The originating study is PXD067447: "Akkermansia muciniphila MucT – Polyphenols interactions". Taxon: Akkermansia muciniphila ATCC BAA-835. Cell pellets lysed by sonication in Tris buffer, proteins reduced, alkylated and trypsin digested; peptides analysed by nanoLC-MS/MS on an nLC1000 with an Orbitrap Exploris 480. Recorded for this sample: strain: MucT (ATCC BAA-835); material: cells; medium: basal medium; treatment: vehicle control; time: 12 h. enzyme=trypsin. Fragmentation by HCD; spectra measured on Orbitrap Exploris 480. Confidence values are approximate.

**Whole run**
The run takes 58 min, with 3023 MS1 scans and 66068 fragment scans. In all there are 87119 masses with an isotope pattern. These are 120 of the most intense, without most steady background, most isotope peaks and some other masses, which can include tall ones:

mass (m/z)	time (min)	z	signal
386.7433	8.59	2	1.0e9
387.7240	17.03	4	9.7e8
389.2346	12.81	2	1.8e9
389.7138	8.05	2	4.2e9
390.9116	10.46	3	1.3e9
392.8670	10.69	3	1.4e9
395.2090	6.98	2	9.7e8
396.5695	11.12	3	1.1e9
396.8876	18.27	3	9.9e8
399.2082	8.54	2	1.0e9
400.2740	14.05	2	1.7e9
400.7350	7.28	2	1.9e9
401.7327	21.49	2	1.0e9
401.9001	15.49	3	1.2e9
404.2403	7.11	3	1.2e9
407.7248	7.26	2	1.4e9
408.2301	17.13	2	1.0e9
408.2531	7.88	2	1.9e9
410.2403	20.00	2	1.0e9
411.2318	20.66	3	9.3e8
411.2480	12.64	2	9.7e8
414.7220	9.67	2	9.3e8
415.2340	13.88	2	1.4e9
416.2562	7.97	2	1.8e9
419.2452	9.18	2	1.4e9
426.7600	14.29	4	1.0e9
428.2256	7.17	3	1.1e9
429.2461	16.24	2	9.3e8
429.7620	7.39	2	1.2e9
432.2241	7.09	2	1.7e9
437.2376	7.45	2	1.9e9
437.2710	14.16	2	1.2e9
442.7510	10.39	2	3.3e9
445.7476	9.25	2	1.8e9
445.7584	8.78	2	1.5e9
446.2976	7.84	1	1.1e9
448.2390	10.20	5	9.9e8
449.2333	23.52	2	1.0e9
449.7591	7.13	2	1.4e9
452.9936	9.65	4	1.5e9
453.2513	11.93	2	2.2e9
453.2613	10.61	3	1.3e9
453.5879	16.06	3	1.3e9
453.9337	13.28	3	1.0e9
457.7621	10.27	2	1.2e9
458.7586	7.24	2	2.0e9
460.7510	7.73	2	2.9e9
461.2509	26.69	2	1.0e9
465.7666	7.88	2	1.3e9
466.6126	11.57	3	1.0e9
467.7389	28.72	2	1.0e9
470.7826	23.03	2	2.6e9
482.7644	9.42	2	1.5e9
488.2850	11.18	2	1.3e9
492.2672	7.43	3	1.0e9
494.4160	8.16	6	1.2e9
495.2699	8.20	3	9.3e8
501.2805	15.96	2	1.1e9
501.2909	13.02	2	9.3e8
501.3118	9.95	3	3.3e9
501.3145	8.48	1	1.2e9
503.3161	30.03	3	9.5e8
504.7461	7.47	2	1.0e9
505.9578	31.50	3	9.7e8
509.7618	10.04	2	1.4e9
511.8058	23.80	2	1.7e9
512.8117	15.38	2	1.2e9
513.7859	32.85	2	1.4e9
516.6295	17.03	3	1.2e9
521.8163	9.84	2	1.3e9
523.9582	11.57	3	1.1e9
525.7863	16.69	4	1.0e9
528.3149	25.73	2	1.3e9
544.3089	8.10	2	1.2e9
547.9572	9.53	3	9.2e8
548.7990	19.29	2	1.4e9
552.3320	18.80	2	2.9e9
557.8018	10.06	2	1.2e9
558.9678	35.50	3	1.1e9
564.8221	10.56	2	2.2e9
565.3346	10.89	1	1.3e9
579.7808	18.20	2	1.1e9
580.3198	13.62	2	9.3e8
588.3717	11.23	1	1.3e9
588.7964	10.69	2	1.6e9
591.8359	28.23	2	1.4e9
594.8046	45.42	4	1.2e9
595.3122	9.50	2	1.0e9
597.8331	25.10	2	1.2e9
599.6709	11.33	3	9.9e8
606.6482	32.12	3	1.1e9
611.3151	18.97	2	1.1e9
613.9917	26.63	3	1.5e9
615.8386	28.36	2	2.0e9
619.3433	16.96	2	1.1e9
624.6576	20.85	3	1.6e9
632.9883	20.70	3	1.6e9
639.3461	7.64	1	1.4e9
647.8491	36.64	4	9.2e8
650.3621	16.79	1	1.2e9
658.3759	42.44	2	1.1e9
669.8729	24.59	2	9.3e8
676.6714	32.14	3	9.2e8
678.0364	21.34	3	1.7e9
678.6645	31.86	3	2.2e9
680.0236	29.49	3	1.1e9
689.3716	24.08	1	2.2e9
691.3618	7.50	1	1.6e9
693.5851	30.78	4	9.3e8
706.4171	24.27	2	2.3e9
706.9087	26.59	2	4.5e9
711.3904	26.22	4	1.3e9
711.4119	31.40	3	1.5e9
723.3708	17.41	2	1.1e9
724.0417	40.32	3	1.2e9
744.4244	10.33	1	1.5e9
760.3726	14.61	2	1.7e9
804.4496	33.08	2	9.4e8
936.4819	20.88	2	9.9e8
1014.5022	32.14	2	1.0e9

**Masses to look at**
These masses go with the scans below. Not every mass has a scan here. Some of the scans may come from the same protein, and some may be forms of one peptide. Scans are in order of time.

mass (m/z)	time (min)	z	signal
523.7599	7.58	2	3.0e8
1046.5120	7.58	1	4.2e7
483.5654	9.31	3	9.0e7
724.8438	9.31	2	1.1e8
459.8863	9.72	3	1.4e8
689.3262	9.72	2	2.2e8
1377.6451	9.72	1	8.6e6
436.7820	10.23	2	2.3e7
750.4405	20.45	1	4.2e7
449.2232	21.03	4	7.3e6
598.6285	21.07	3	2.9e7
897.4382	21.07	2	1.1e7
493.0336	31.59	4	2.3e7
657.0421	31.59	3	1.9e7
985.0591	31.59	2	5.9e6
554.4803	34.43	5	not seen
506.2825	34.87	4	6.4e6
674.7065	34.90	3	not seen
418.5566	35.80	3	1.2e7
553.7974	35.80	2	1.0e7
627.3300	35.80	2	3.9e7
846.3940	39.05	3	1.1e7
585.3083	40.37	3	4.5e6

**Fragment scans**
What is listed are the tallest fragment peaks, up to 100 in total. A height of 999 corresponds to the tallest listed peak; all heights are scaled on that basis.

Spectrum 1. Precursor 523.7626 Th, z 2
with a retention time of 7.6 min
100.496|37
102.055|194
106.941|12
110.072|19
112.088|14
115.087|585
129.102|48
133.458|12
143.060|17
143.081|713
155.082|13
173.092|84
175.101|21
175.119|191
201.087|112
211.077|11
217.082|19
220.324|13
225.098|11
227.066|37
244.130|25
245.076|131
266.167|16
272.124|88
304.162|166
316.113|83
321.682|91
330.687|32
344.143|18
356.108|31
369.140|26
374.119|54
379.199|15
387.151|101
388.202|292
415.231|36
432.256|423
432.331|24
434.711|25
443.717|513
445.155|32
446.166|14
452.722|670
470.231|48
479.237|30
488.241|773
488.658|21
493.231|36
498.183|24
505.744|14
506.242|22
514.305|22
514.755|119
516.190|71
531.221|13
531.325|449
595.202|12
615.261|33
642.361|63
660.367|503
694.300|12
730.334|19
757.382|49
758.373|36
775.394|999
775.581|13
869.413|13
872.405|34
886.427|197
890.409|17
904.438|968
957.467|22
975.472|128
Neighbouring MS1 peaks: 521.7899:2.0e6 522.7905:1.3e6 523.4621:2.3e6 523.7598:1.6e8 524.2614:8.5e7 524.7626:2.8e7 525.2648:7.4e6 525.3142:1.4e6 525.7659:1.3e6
Suggested sequence: AAEDEVKER (0.99)
Marked peaks:
- imm E, 102.055
- imm R-17, 112.088
- a2, 115.087
- b2, 143.081
- internal AE-28, 173.092
- y1, 175.119
- internal AE, 201.087
- internal ED-28, 217.082
- internal ED-18, 227.066
- a3, 244.130
- internal ED, 245.076
- y4^2, 266.167
- b3, 272.124
- y2, 304.162
- internal AED, 316.113
- y5-18^2, 321.682
- y5^2, 330.687
- internal DEV, 344.143
- internal EDE-18, 356.108
- b4-18, 369.140
- internal EDE, 374.119
- y6-18^2, 379.199
- b4, 387.151
- y6^2, 388.202
- y3-17, 415.231
- y3, 432.256
- y7-18^2, 443.717
- internal AEDE, 445.155
- y7^2, 452.722
- y8-18^2, 479.237
- y8^2, 488.241
- b5-18, 498.183
- precursor-18^2, 514.755
- b5, 516.190
- y4, 531.325
- b6, 615.261
- y5-18, 642.361
- y5, 660.367
- y6-18, 757.382
- y6-17, 758.373
- y6, 775.394
- b8, 872.405
- y7-18, 886.427
- y7, 904.438
- y8-18, 957.467
- y8, 975.472

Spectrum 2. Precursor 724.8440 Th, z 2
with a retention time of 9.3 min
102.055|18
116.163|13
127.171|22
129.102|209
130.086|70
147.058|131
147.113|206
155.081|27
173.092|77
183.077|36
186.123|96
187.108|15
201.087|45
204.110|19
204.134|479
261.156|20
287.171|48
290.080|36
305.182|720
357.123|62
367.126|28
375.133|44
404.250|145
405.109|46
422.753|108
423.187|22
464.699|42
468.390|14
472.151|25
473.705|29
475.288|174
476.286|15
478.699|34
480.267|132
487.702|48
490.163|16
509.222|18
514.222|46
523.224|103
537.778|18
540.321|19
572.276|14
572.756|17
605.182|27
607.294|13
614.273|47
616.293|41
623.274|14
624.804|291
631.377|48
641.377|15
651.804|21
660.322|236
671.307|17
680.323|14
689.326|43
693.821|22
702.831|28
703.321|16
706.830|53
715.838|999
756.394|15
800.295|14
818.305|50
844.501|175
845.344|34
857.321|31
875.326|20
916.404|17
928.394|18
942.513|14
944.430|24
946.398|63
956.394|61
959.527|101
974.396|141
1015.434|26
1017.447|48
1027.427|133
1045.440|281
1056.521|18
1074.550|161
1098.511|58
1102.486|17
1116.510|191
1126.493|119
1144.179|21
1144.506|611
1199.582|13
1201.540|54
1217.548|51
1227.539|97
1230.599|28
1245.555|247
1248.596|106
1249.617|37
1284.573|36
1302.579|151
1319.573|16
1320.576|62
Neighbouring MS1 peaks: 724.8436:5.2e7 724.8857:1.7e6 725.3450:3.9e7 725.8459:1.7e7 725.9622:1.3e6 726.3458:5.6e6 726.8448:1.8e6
Suggested sequence: EAC[Propionamide]DDGRGVAVTGK (0.90)
Marked peaks:
- a1, 102.055
- y1-18, 129.102
- y1-17, 130.086
- y1, 147.113
- a2, 173.092
- b2-18, 183.077
- y2-18, 186.123
- y2-17, 187.108
- b2, 201.087
- y2, 204.134
- y3-18, 287.171
- internal C[Propionamide]D, 290.080
- y3, 305.182
- b3-18, 357.123
- b3, 375.133
- y4, 404.250
- internal C[Propionamide]DD, 405.109
- y9^2, 422.753
- b4-18, 472.151
- y5, 475.288
- b9-18^2, 478.699
- y10^2, 480.267
- b9^2, 487.702
- b4, 490.163
- b10-18^2, 514.222
- b10^2, 523.224
- y11^2, 537.778
- b11^2, 572.756
- b5, 605.182
- b12-18^2, 614.273
- y12-17^2, 616.293
- b12^2, 623.274
- y12^2, 624.804
- y7, 631.377
- y13^2, 660.322
- precursor-18^2, 715.838
- b7-18, 800.295
- b7, 818.305
- y9, 844.501
- b8-18, 857.321
- b8, 875.326
- y10-17, 942.513
- a9, 946.398
- b9-18, 956.394
- y10, 959.527
- b9, 974.396
- a10, 1017.447
- b10-18, 1027.427
- b10, 1045.440
- y11, 1074.550
- a11, 1116.510
- b11-18, 1126.493
- b11, 1144.506
- b12-18, 1227.539
- y12-18, 1230.599
- b12, 1245.555
- y12, 1248.596
- b13-18, 1284.573
- b13, 1302.579

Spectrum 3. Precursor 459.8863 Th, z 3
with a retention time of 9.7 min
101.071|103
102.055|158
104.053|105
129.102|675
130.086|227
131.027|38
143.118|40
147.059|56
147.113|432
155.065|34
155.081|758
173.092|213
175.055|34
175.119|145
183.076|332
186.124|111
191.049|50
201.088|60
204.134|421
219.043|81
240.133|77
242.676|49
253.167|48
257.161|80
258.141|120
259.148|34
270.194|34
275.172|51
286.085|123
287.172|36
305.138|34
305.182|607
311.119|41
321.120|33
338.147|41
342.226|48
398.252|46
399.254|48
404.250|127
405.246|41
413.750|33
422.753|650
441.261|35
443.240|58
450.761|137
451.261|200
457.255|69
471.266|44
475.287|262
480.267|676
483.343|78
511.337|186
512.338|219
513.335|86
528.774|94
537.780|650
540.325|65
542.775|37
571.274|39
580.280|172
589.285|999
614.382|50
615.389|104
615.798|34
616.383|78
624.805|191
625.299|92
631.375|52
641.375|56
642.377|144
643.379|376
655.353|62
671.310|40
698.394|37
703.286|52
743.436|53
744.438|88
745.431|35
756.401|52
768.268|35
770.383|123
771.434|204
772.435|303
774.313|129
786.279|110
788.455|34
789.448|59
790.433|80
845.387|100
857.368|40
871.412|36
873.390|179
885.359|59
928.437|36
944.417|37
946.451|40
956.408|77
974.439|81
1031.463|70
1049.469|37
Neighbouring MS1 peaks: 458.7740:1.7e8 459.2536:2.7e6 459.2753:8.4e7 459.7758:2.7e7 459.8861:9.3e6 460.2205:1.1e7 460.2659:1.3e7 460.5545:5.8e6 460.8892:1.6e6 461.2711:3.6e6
Relative to scan 2, the neutral mass is about 71.04 Da lighter. Shared peaks include scan 2's y2, y3, y4, y5, y7, y9^2, y10^2 and y11^2. Shifted by that mass, divided by the ion's charge: scan 2's y12^2 to 589.285, y13^2 to 624.805.
Suggested sequence: EACDDGRGVAVTGK (0.99)
Marked peaks:
- a1, 102.055
- y1-18, 129.102
- y1-17, 130.086
- internal AC-28, 147.059
- y1, 147.113
- a2, 173.092
- internal AC, 175.055
- b2-18, 183.076
- y2-18, 186.124
- internal CD-28, 191.049
- b2, 201.088
- y2, 204.134
- internal CD, 219.043
- b3-18, 286.085
- y3-18, 287.172
- y3, 305.182
- y4, 404.250
- y9-18^2, 413.750
- y9^2, 422.753
- y10-18^2, 471.266
- y5, 475.287
- y10^2, 480.267
- y11-18^2, 528.774
- y11^2, 537.780
- y12-18^2, 580.280
- y12^2, 589.285
- y13-18^2, 615.798
- y13^2, 624.805
- y7, 631.375
- b8-18, 786.279
- b9-18, 885.359

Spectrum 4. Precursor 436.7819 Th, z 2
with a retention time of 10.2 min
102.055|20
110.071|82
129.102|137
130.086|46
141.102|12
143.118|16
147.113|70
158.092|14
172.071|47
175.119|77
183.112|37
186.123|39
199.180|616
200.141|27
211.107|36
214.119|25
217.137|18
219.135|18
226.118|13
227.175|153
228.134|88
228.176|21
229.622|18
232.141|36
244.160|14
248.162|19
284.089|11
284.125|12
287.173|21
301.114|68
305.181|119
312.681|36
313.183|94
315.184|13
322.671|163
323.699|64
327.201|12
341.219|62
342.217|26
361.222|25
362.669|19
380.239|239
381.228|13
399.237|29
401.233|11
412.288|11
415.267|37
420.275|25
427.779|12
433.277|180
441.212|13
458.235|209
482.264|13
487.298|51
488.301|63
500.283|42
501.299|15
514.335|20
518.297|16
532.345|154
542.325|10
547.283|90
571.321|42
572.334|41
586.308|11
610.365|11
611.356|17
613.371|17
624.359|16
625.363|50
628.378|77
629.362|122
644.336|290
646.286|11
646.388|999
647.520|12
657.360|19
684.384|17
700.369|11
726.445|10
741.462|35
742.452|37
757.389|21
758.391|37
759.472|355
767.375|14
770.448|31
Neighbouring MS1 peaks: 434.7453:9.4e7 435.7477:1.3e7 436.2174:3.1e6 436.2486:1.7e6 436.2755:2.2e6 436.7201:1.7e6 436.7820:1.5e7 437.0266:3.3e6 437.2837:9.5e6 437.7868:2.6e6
Suggested sequence: LLNVKGTK (0.99)
Marked peaks:
- y1-18, 129.102
- y1-17, 130.086
- y1, 147.113
- internal KG, 186.123
- a2, 199.180
- internal LN-28, 200.141
- internal NV, 214.119
- b2, 227.175
- internal LN, 228.134
- y2, 248.162
- y3-18, 287.173
- y3, 305.181
- y6-17^2, 315.184
- y6^2, 323.699
- internal LNV, 327.201
- b3, 341.219
- y7^2, 380.239
- internal NVKG, 399.237
- y4-18, 415.267
- precursor-18^2, 427.779
- y4, 433.277
- y5-18, 514.335
- y5, 532.345
- y6-18, 628.378
- y6-17, 629.362
- y6, 646.388
- b7, 726.445
- y7-18, 741.462
- y7-17, 742.452
- y7, 759.472
Probable co-eluting peptide: NGEIPEGR, 2+, precursor 436.22. Ions: b2 172.071, y1 175.119, y2 232.141, b3 301.114, y4 458.235, y5 571.321, y7 757.389

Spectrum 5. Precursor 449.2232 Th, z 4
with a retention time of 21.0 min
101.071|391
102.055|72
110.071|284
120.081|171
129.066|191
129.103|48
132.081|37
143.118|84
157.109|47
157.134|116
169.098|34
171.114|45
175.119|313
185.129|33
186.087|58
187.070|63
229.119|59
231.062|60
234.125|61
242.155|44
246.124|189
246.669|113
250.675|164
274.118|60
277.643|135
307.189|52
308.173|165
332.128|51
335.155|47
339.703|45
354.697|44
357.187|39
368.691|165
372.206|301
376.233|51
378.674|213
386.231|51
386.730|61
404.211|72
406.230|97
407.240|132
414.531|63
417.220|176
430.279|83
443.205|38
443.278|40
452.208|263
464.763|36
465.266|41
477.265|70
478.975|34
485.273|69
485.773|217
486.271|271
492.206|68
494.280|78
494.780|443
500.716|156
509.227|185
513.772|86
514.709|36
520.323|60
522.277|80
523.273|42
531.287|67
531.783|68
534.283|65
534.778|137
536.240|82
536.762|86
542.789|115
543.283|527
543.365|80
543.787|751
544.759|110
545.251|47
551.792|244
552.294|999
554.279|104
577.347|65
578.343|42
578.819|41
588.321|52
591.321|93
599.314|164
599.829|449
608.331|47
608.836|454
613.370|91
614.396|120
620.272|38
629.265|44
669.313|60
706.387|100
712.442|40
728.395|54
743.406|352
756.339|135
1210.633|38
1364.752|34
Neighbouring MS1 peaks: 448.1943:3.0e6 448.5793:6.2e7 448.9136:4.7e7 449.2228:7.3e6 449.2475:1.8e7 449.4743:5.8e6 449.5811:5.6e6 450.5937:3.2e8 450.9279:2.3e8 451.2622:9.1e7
Suggested sequence: GLHVLGEANFSDHGANR (0.99)
Marked peaks:
- imm E, 102.055
- imm H, 110.071
- imm F, 120.081
- a2, 143.118
- y1-18, 157.109
- b2, 171.114
- y1, 175.119
- y5^2, 277.643
- b3, 308.173
- y6^2, 335.155
- y7^2, 378.674
- b4, 407.240
- y4, 417.220
- y8-18^2, 443.205
- y8^2, 452.208
- y9-17^2, 500.716
- y9^2, 509.227
- b5, 520.323
- y10-17^2, 536.240
- y5, 554.279
- b6, 577.347
- y12-17^2, 629.265
- y6, 669.313
- b7, 706.387
- y7, 756.339

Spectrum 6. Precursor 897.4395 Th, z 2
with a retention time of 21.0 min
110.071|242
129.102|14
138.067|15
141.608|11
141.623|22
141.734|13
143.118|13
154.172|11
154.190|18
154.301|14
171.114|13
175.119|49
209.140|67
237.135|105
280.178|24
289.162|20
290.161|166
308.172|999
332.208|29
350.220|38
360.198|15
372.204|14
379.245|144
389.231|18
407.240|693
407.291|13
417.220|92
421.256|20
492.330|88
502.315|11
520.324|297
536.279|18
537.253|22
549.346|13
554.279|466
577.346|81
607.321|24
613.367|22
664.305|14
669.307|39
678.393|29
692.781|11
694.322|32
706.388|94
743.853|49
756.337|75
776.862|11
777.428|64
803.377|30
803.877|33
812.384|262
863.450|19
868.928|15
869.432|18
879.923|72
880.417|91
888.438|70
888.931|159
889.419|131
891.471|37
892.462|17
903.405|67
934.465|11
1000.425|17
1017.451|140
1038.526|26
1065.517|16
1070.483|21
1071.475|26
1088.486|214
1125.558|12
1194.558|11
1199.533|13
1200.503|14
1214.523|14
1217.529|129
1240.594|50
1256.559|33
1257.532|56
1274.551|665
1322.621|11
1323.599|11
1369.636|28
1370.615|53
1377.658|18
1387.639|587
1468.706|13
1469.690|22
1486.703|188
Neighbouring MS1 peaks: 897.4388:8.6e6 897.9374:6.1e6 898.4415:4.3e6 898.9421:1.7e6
Same neutral mass as scan 5, in a different charge state and at about the same time. Recurring here: that scan's b5, b6, b7, y1, y4, y5, y6 and y7.
Suggested sequence: GLHVLGEANFSDHGANR (0.99)
Marked peaks:
- imm H, 110.071
- a2, 143.118
- b2, 171.114
- y1, 175.119
- internal HV-28, 209.140
- internal HV, 237.135
- a3, 280.178
- y2, 289.162
- b3-18, 290.161
- b3, 308.172
- internal LHV, 350.220
- y3, 360.198
- a4, 379.245
- b4-18, 389.231
- b4, 407.240
- y4, 417.220
- a5, 492.330
- b5-18, 502.315
- b5, 520.324
- y5-17, 537.253
- y5, 554.279
- b6, 577.346
- y6, 669.307
- a7, 678.393
- y13^2, 694.322
- b7, 706.388
- y14^2, 743.853
- y7, 756.337
- b8, 777.428
- y15-18^2, 803.377
- y15-17^2, 803.877
- y15^2, 812.384
- y16^2, 868.928
- y16^2 M+1, 869.432
- precursor-18^2, 888.438
- precursor-17^2, 888.931
- b9, 891.471
- y8, 903.405
- y9-17, 1000.425
- y9, 1017.451
- y10-18, 1070.483
- y10, 1088.486
- y11-17, 1200.503
- y11, 1217.529
- b12, 1240.594
- y12-17, 1257.532
- y12, 1274.551
- y13-18, 1369.636
- y13-17, 1370.615
- b13, 1377.658
- y13, 1387.639
- y14-18, 1468.706
- y14-17, 1469.690
- y14, 1486.703

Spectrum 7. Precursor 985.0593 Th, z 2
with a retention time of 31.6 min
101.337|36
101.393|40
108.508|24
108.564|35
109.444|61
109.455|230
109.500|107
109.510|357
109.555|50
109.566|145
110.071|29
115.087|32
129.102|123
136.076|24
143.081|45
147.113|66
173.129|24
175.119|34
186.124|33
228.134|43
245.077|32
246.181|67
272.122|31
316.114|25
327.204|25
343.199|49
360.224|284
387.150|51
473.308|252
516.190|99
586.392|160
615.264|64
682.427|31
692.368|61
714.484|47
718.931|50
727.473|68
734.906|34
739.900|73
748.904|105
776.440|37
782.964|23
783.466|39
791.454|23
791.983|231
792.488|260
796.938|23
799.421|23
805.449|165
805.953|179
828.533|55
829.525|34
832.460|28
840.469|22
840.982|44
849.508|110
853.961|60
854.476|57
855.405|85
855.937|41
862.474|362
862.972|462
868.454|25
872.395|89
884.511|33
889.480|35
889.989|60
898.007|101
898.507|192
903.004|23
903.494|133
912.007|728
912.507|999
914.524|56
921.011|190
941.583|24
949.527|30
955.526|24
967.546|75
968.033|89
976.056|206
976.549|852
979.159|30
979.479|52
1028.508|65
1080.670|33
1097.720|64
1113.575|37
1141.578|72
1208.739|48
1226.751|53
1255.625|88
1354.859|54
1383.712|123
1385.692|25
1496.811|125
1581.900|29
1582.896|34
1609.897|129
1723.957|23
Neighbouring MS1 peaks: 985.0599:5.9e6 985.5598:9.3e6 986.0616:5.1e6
Relative to scan 1, this peptide measures about 922.59 Da heavier. Recurring here: scan 1's b2, b3, b4, b5, b6 and b8. Moved by the same mass, divided by the ion's charge: that scan's y1 to 1097.720 (y9 here), y2 to 1226.751 (y10 here), y3 to 1354.859 (y11 here), y4^2 to 727.473 (y12^2 here), y5^2 to 791.983 (y13^2 here).
Suggested sequence: AAEDEVKERINKLLNVK (0.99)
Marked peaks:
- a2, 115.087
- y1-18, 129.102
- b2, 143.081
- y1, 147.113
- internal IN, 228.134
- internal ED, 245.077
- y2, 246.181
- b3, 272.122
- internal AED, 316.114
- internal LNV, 327.204
- y3-17, 343.199
- y3, 360.224
- b4, 387.150
- y4, 473.308
- b5, 516.190
- y5, 586.392
- b6, 615.264
- b12^2, 692.368
- y6, 714.484
- y12^2, 727.473
- b13-18^2, 739.900
- b13^2, 748.904
- y13-17^2, 783.466
- y13^2, 791.983
- y13^2 M+1, 792.488
- b14-17^2, 796.938
- b14^2, 805.449
- b14^2 M+1, 805.953
- y7, 828.533
- y14-17^2, 840.982
- y14^2, 849.508
- b15-17^2, 853.961
- b15^2, 862.474
- b15^2 M+1, 862.972
- b8, 872.395
- b16-18^2, 903.004
- b16-17^2, 903.494
- b16^2, 912.007
- b16^2 M+1, 912.507
- y16^2, 949.527
- precursor-18^2, 976.056
- precursor-17^2, 976.549
- b9, 1028.508
- y9-17, 1080.670
- y9, 1097.720
- b10, 1141.578
- y10-18, 1208.739
- y10, 1226.751
- b11, 1255.625
- y11, 1354.859
- b12, 1383.712
- b13, 1496.811
- a14, 1581.900
- a14 M+1, 1582.896
- b14, 1609.897
- b15, 1723.957

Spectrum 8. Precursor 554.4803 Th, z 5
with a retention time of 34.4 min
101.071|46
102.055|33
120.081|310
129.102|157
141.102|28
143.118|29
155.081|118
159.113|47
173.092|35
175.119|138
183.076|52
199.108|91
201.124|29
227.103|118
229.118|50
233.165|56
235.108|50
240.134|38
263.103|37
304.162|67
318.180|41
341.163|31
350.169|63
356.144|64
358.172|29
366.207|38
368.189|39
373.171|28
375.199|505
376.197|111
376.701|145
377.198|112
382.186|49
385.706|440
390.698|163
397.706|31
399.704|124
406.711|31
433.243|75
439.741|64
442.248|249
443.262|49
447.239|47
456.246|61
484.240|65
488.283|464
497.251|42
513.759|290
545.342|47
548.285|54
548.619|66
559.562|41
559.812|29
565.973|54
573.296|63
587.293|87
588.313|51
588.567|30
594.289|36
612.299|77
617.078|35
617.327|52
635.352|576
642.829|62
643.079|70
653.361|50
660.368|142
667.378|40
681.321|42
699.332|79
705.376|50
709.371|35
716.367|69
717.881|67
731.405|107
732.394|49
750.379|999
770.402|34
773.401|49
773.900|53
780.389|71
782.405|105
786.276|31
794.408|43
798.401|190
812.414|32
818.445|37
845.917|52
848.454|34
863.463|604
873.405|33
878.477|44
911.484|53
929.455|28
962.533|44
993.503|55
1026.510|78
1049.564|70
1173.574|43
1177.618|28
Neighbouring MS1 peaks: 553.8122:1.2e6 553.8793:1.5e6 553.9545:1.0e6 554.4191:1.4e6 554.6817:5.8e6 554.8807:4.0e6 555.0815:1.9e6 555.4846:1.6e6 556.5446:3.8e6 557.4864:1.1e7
Suggested sequence: EACDDGRGVAVTGKGVFLDFADEIKR (0.90)
Marked peaks:
- a1, 102.055
- imm F, 120.081
- a2, 173.092
- y1, 175.119
- b2-18, 183.076
- y6^2, 366.207
- y7^2, 439.741
- y8^2, 497.251
- y4, 545.342
- y15^3, 565.973
- y5, 660.368
- y12^2, 705.376
- y6, 731.405
- b8-18, 786.276
- y15^2, 848.454
- y7, 878.477
- y8, 993.503

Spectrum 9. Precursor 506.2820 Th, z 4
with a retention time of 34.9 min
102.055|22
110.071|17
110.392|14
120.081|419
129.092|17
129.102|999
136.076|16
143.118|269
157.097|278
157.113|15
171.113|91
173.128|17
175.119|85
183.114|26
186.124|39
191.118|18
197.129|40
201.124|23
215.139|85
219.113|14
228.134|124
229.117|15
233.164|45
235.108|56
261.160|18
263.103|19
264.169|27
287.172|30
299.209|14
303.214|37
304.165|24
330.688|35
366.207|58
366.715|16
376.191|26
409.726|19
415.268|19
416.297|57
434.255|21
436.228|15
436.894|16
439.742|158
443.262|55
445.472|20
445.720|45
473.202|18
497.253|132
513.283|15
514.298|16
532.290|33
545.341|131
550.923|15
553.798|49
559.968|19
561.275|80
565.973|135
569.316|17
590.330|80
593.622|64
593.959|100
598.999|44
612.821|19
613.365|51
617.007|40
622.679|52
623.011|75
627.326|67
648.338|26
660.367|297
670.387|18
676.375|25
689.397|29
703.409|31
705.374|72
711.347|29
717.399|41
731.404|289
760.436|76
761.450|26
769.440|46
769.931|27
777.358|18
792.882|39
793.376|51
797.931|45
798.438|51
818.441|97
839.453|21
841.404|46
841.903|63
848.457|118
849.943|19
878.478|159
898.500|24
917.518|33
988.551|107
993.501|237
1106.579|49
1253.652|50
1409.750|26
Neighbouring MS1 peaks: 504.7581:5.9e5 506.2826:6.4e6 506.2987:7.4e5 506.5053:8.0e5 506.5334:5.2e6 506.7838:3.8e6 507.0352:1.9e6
Compared with scan 8, this peptide measures about 746.27 Da lighter. The peaks in common include scan 8's y6^2, y7, y7^2, y8, y8^2, y12^2, y15^2 and y15^3.
Suggested sequence: GVAVTGKGVFLDFADEIKR (0.99)
Marked peaks:
- imm E, 102.055
- imm F, 120.081
- a2, 129.102
- internal VA-28, 143.118
- b2, 157.097
- internal VA, 171.113
- internal VT-28, 173.128
- y1, 175.119
- internal VT-18, 183.114
- internal GK, 186.124
- internal FA-28, 191.118
- internal VT, 201.124
- internal FA, 219.113
- b3, 228.134
- internal LD, 229.117
- internal FL-28, 233.164
- internal DF-28, 235.108
- internal FL, 261.160
- internal DF, 263.103
- y4-18^2, 264.169
- internal TGK, 287.172
- y2, 303.214
- internal GVF, 304.165
- y5^2, 330.688
- y6^2, 366.207
- y3, 416.297
- y7^2, 439.742
- y8^2, 497.253
- y13^3, 513.283
- y14^3, 532.290
- y4, 545.341
- y9^2, 553.798
- y15^3, 565.973
- y16^3, 598.999
- b7, 613.365
- y17^3, 622.679
- y17^3 M+1, 623.011
- y10^2, 627.326
- y5, 660.367
- b8, 670.387
- y12^2, 705.374
- y6, 731.404
- y14^2, 797.931
- y14^2 M+1, 798.438
- y15-18^2, 839.453
- y15^2, 848.457
- y7, 878.478
- y8, 993.501
- y9, 1106.579
- y10, 1253.652
- y12, 1409.750

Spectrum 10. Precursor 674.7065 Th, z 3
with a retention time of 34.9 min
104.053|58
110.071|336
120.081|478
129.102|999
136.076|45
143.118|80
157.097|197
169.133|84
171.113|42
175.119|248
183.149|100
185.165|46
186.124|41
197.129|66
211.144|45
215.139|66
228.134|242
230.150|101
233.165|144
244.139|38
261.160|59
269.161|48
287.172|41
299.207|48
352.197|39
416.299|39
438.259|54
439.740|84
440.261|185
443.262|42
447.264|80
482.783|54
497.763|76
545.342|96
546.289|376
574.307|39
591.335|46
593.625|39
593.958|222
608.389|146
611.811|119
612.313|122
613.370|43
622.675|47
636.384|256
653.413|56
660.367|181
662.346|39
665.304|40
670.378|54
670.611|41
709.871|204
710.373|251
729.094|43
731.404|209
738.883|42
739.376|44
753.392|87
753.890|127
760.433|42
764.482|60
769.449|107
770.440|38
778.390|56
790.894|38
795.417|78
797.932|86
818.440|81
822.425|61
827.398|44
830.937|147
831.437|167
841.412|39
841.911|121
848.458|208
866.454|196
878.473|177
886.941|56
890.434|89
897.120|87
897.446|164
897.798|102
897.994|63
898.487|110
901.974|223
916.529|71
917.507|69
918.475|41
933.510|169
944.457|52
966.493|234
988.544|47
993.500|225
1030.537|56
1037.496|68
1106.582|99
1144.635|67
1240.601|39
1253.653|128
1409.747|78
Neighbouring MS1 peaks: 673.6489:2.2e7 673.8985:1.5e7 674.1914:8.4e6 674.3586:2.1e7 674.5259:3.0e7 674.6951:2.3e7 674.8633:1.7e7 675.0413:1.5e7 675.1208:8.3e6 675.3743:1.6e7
Same neutral mass as scan 9, in a different charge state and at about the same time. Recurring here: scan 9's y7^2, y8, y9, y10, y12, y14^2, y15^2 and y17^3.
Suggested sequence: GVAVTGKGVFLDFADEIKR (0.99)
Marked peaks:
- imm F, 120.081
- a2, 129.102
- b2, 157.097
- y1, 175.119
- b3, 228.134
- internal TGK-18, 269.161
- internal TGK, 287.172
- y3, 416.299
- y7^2, 439.740
- y4, 545.342
- b7, 613.370
- y17^3, 622.675
- y5, 660.367
- y6, 731.404
- b9, 769.449
- y14^2, 797.932
- y15^2, 848.458
- y7, 878.473
- y16^2, 897.994
- b10, 916.529
- y17^2, 933.510
- y8, 993.500
- y9, 1106.582
- b12, 1144.635
- y10, 1253.653
- y12, 1409.747
Probable co-eluting peptide: SRPVPVKEAAALYRLHELMFPDR, 4+, precursor 674.62. Ions: b2 244.139, b4 440.261, b6 636.384, y5 665.304, b7 764.482, y6 778.390

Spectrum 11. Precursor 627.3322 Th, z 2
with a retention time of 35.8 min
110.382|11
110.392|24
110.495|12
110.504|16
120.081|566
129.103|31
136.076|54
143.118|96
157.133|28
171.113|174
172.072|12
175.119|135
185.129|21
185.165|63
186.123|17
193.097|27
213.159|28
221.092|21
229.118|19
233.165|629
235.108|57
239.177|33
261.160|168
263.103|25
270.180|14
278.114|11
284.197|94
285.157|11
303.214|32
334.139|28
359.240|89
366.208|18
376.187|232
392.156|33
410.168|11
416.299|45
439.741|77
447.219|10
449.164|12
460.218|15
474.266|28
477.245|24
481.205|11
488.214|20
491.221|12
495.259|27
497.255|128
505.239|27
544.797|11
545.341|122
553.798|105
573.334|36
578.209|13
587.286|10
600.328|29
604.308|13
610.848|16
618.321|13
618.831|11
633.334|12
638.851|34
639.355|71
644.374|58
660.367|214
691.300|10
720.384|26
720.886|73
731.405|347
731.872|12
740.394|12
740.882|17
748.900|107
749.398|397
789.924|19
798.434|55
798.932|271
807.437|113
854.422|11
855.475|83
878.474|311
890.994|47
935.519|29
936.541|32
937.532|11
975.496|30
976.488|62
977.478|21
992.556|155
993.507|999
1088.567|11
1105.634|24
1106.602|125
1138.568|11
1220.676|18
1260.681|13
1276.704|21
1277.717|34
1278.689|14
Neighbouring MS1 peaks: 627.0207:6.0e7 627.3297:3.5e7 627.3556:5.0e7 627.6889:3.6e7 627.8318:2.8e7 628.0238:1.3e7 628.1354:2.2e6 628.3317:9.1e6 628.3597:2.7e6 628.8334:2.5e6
Against scan 10, this peptide measures about 768.45 Da lighter. Shared peaks include scan 10's y1, y3, y4, y5, y6, y7, y7^2 and y8. Shifted by that mass: that scan's b12 to 376.187 (b3 here).
Suggested sequence: FLDFADEIKR (0.99)
Marked peaks:
- imm F, 120.081
- y1, 175.119
- internal LD, 229.118
- a2, 233.165
- internal DF-28, 235.108
- b2, 261.160
- internal DF, 263.103
- y2, 303.214
- internal DFA, 334.139
- y6^2, 366.208
- b3, 376.187
- y3, 416.299
- y7^2, 439.741
- internal DFAD, 449.164
- y8^2, 497.255
- y9-18^2, 544.797
- y4, 545.341
- y9^2, 553.798
- precursor-18^2, 618.321
- y5, 660.367
- y6, 731.405
- y7, 878.474
- y8-18, 975.496
- y8, 993.507
- y9-18, 1088.567

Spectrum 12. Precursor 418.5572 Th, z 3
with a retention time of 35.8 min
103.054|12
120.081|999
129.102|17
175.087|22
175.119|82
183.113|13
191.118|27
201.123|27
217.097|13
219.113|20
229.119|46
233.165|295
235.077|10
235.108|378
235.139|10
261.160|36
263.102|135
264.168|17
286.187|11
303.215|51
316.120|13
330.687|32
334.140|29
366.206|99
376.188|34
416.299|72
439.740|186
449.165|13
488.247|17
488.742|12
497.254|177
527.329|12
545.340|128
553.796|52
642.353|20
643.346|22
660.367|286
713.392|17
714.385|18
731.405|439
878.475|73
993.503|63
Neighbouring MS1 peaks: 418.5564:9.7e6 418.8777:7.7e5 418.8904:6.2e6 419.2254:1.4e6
The same neutral mass as scan 11, in a different charge state and at about the same time. Shared peaks include scan 11's y5, y6, y6^2, y7, y7^2, y8, y8^2 and y9^2.
Suggested sequence: FLDFADEIKR (0.99)
Marked peaks:
- imm F, 120.081
- y1, 175.119
- internal FA-28, 191.118
- internal LD-28, 201.123
- internal FA, 219.113
- internal LD, 229.119
- a2, 233.165
- internal DF-28, 235.108
- b2, 261.160
- internal DF, 263.102
- y4-18^2, 264.168
- y2-17, 286.187
- y2, 303.215
- y5^2, 330.687
- internal DFA, 334.140
- y6^2, 366.206
- b3, 376.188
- y3, 416.299
- y7^2, 439.740
- internal DFAD, 449.165
- y8-18^2, 488.247
- y8-17^2, 488.742
- y8^2, 497.254
- y4-18, 527.329
- y4, 545.340
- y9^2, 553.796
- y5-18, 642.353
- y5-17, 643.346
- y5, 660.367
- y6-18, 713.392
- y6-17, 714.385
- y6, 731.405
- y7, 878.475
- y8, 993.503

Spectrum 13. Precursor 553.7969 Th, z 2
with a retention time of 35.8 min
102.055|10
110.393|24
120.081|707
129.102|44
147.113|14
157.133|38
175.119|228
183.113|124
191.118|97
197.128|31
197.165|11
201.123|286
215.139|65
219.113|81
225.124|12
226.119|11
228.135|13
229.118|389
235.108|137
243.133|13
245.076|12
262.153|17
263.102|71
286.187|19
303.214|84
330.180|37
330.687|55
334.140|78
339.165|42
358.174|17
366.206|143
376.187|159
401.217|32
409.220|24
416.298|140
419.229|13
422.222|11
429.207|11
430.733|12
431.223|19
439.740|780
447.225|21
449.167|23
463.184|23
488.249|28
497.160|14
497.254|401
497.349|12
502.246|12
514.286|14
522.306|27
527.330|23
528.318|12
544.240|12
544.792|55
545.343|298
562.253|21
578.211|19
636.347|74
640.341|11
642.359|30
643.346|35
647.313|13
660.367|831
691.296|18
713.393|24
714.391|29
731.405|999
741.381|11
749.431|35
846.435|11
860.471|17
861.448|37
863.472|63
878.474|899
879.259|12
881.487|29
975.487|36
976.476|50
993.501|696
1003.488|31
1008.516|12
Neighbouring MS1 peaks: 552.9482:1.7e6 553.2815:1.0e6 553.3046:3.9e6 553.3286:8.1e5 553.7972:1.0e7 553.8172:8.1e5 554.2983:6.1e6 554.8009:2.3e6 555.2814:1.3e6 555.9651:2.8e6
Relative to scan 12, the neutral mass is about 147.07 Da lighter. The two peak together, so the shorter may have broken off the longer in the ion source. Recurring here: scan 12's y5, y5^2, y6, y6^2, y7, y7^2, y8 and y8^2. Shifted by that mass: scan 12's b3 to 229.118 (b2 here).
Suggested sequence: LDFADEIKR (0.99)
Marked peaks:
- imm E, 102.055
- imm F, 120.081
- y1, 175.119
- internal FA-28, 191.118
- a2, 201.123
- internal EI-28, 215.139
- internal FA, 219.113
- internal EI-18, 225.124
- b2, 229.118
- internal DF-28, 235.108
- internal EI, 243.133
- internal DE, 245.076
- internal DF, 263.102
- y2-17, 286.187
- y2, 303.214
- y5^2, 330.687
- internal DFA, 334.140
- b3-18, 358.174
- y6^2, 366.206
- b3, 376.187
- y3, 416.298
- a4, 419.229
- y7-18^2, 430.733
- y7-17^2, 431.223
- y7^2, 439.740
- b4, 447.225
- internal DFAD, 449.167
- internal FADE, 463.184
- y8-18^2, 488.249
- y8^2, 497.254
- y4-18, 527.330
- y4-17, 528.318
- b5-18, 544.240
- precursor-18^2, 544.792
- y4, 545.343
- b5, 562.253
- y5-18, 642.359
- y5-17, 643.346
- y5, 660.367
- b6, 691.296
- y6-18, 713.393
- y6, 731.405
- y7-17, 861.448
- y7, 878.474
- y8-18, 975.487
- y8-17, 976.476
- y8, 993.501

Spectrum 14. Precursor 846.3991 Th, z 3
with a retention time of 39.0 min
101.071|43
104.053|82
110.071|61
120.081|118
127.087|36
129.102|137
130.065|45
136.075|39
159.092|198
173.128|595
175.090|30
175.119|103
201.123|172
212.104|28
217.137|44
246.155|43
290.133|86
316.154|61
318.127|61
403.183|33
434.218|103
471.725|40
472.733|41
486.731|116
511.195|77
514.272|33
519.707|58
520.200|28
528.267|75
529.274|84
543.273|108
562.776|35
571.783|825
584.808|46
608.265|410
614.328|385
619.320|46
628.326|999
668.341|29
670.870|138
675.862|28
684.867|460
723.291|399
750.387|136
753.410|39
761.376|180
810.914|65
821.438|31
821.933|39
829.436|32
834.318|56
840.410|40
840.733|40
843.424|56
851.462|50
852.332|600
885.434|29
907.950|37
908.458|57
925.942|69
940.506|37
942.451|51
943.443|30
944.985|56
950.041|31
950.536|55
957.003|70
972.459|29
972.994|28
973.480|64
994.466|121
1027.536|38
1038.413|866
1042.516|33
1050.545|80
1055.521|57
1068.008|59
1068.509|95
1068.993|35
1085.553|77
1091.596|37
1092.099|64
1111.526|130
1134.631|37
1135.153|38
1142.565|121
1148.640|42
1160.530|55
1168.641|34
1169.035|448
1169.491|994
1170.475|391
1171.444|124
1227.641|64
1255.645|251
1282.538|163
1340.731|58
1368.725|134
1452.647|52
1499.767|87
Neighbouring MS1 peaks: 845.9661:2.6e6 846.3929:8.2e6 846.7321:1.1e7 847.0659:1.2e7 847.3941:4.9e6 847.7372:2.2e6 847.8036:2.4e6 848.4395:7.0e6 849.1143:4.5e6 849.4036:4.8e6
Suggested sequence: TVDSFHRELGLIMWEDC[Propionamide]GMAR (0.90)
Marked peaks:
- imm M, 104.053
- imm H, 110.071
- imm F, 120.081
- imm W, 159.092
- a2, 173.128
- y1, 175.119
- b2, 201.123
- y2, 246.155
- internal MW-28, 290.133
- b3, 316.154
- internal MW, 318.127
- b4, 403.183
- y4, 434.218
- b8^2, 486.731
- y8-17^2, 511.195
- y8^2, 519.707
- internal SFHR, 528.267
- b9^2, 543.273
- b10-18^2, 562.776
- b10^2, 571.783
- y5, 608.265
- b11-18^2, 619.320
- b11^2, 628.326
- b12-18^2, 675.862
- b12^2, 684.867
- y6, 723.291
- b13^2, 750.387
- y7-18, 834.318
- y7, 852.332
- b15^2, 907.950
- b15^2 M+1, 908.458
- y15^2, 925.942
- b8, 972.459
- y16^2, 994.466
- y8, 1038.413
- y17^2, 1068.008
- b9-17, 1068.509
- y18^2, 1111.526
- b10, 1142.565
- y19-17^2, 1160.530
- y19^2, 1169.035
- a11, 1227.641
- b11, 1255.645
- y10, 1282.538
- a12, 1340.731
- b12, 1368.725
- y12, 1452.647
- b13, 1499.767

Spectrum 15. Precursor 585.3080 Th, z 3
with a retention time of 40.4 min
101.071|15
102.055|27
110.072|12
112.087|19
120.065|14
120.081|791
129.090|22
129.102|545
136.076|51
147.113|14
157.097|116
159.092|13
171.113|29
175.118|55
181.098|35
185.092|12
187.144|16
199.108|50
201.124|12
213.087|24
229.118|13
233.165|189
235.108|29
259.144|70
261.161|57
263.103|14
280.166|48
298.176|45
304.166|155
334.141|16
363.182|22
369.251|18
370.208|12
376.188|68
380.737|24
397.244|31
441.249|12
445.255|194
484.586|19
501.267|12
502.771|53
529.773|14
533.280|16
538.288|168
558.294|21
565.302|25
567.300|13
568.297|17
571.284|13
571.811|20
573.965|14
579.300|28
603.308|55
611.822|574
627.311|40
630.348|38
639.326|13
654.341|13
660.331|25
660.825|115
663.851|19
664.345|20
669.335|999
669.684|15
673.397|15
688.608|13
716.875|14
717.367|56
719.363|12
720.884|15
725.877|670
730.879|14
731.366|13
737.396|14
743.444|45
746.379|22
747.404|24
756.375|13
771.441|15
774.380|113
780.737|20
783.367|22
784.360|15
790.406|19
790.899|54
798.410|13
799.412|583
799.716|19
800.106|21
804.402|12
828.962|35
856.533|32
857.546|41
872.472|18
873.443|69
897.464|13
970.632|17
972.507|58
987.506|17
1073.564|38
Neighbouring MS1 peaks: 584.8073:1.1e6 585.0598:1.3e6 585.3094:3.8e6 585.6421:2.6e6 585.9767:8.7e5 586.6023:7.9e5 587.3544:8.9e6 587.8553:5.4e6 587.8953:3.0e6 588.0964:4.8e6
Suggested sequence: GVFLDFADEIKRMGR (0.99)
Marked peaks:
- imm E, 102.055
- imm R-17, 112.087
- imm F, 120.081
- a2, 129.102
- b2, 157.097
- y1, 175.118
- internal LD-28, 201.124
- internal LD, 229.118
- internal FL-28, 233.165
- internal DF-28, 235.108
- internal FL, 261.161
- internal DF, 263.103
- b3, 304.166
- internal DFA, 334.141
- y3, 363.182
- internal FLD, 376.188
- y6^2, 380.737
- y7^2, 445.255
- y8^2, 502.771
- y9-17^2, 529.773
- y13^3, 533.280
- y9^2, 538.288
- precursor-18^3, 579.300
- y10-17^2, 603.308
- y10^2, 611.822
- y5-17, 630.348
- y11-18^2, 660.331
- y11-17^2, 660.825
- y11^2, 669.335
- y12-18^2, 716.875
- y12-17^2, 717.367
- y12^2, 725.877
- b14^2, 790.406
- y13-17^2, 790.899
- y13^2, 799.412
- y7-17, 872.472
- y8-17, 987.506

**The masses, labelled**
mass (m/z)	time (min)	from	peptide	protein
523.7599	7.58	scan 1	AAEDEVKER	succinate dehydrogenase (B2UQS9)
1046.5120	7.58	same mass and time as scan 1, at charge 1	AAEDEVKER	succinate dehydrogenase (B2UQS9)
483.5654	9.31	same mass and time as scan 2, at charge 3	EAC[Propionamide]DDGRGVAVTGK	succinate dehydrogenase (B2UQS9)
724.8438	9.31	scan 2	EAC[Propionamide]DDGRGVAVTGK	succinate dehydrogenase (B2UQS9)
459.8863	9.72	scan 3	EACDDGRGVAVTGK	succinate dehydrogenase (B2UQS9)
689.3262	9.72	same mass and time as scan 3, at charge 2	EACDDGRGVAVTGK	succinate dehydrogenase (B2UQS9)
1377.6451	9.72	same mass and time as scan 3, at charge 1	EACDDGRGVAVTGK	succinate dehydrogenase (B2UQS9)
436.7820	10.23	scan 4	LLNVKGTK	succinate dehydrogenase (B2UQS9)
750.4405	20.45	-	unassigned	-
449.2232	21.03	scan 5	GLHVLGEANFSDHGANR	succinate dehydrogenase (B2UQS9)
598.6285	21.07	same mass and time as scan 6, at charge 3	GLHVLGEANFSDHGANR	succinate dehydrogenase (B2UQS9)
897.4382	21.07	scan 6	GLHVLGEANFSDHGANR	succinate dehydrogenase (B2UQS9)
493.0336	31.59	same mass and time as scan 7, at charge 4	AAEDEVKERINKLLNVK	succinate dehydrogenase (B2UQS9)
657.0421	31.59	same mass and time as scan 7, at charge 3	AAEDEVKERINKLLNVK	succinate dehydrogenase (B2UQS9)
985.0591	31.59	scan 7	AAEDEVKERINKLLNVK	succinate dehydrogenase (B2UQS9)
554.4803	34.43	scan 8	EACDDGRGVAVTGKGVFLDFADEIKR	succinate dehydrogenase (B2UQS9)
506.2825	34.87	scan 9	GVAVTGKGVFLDFADEIKR	succinate dehydrogenase (B2UQS9)
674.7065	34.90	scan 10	GVAVTGKGVFLDFADEIKR	succinate dehydrogenase (B2UQS9)
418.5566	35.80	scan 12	FLDFADEIKR	succinate dehydrogenase (B2UQS9)
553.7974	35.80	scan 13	LDFADEIKR	succinate dehydrogenase (B2UQS9)
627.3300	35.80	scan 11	FLDFADEIKR	succinate dehydrogenase (B2UQS9)
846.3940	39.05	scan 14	TVDSFHRELGLIMWEDC[Propionamide]GMAR	succinate dehydrogenase (B2UQS9)
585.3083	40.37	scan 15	GVFLDFADEIKRMGR	succinate dehydrogenase (B2UQS9)

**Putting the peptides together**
- Scans 1, 2, 3, 4, 5, 6, 7, 8, 9, 10, 11, 12, 13, 14 and 15: 11 peptides of succinate dehydrogenase (Amuc_0985, B2UQS9). These scans cover residues 354-382, 434-450 and 492-532 of its 652 residues.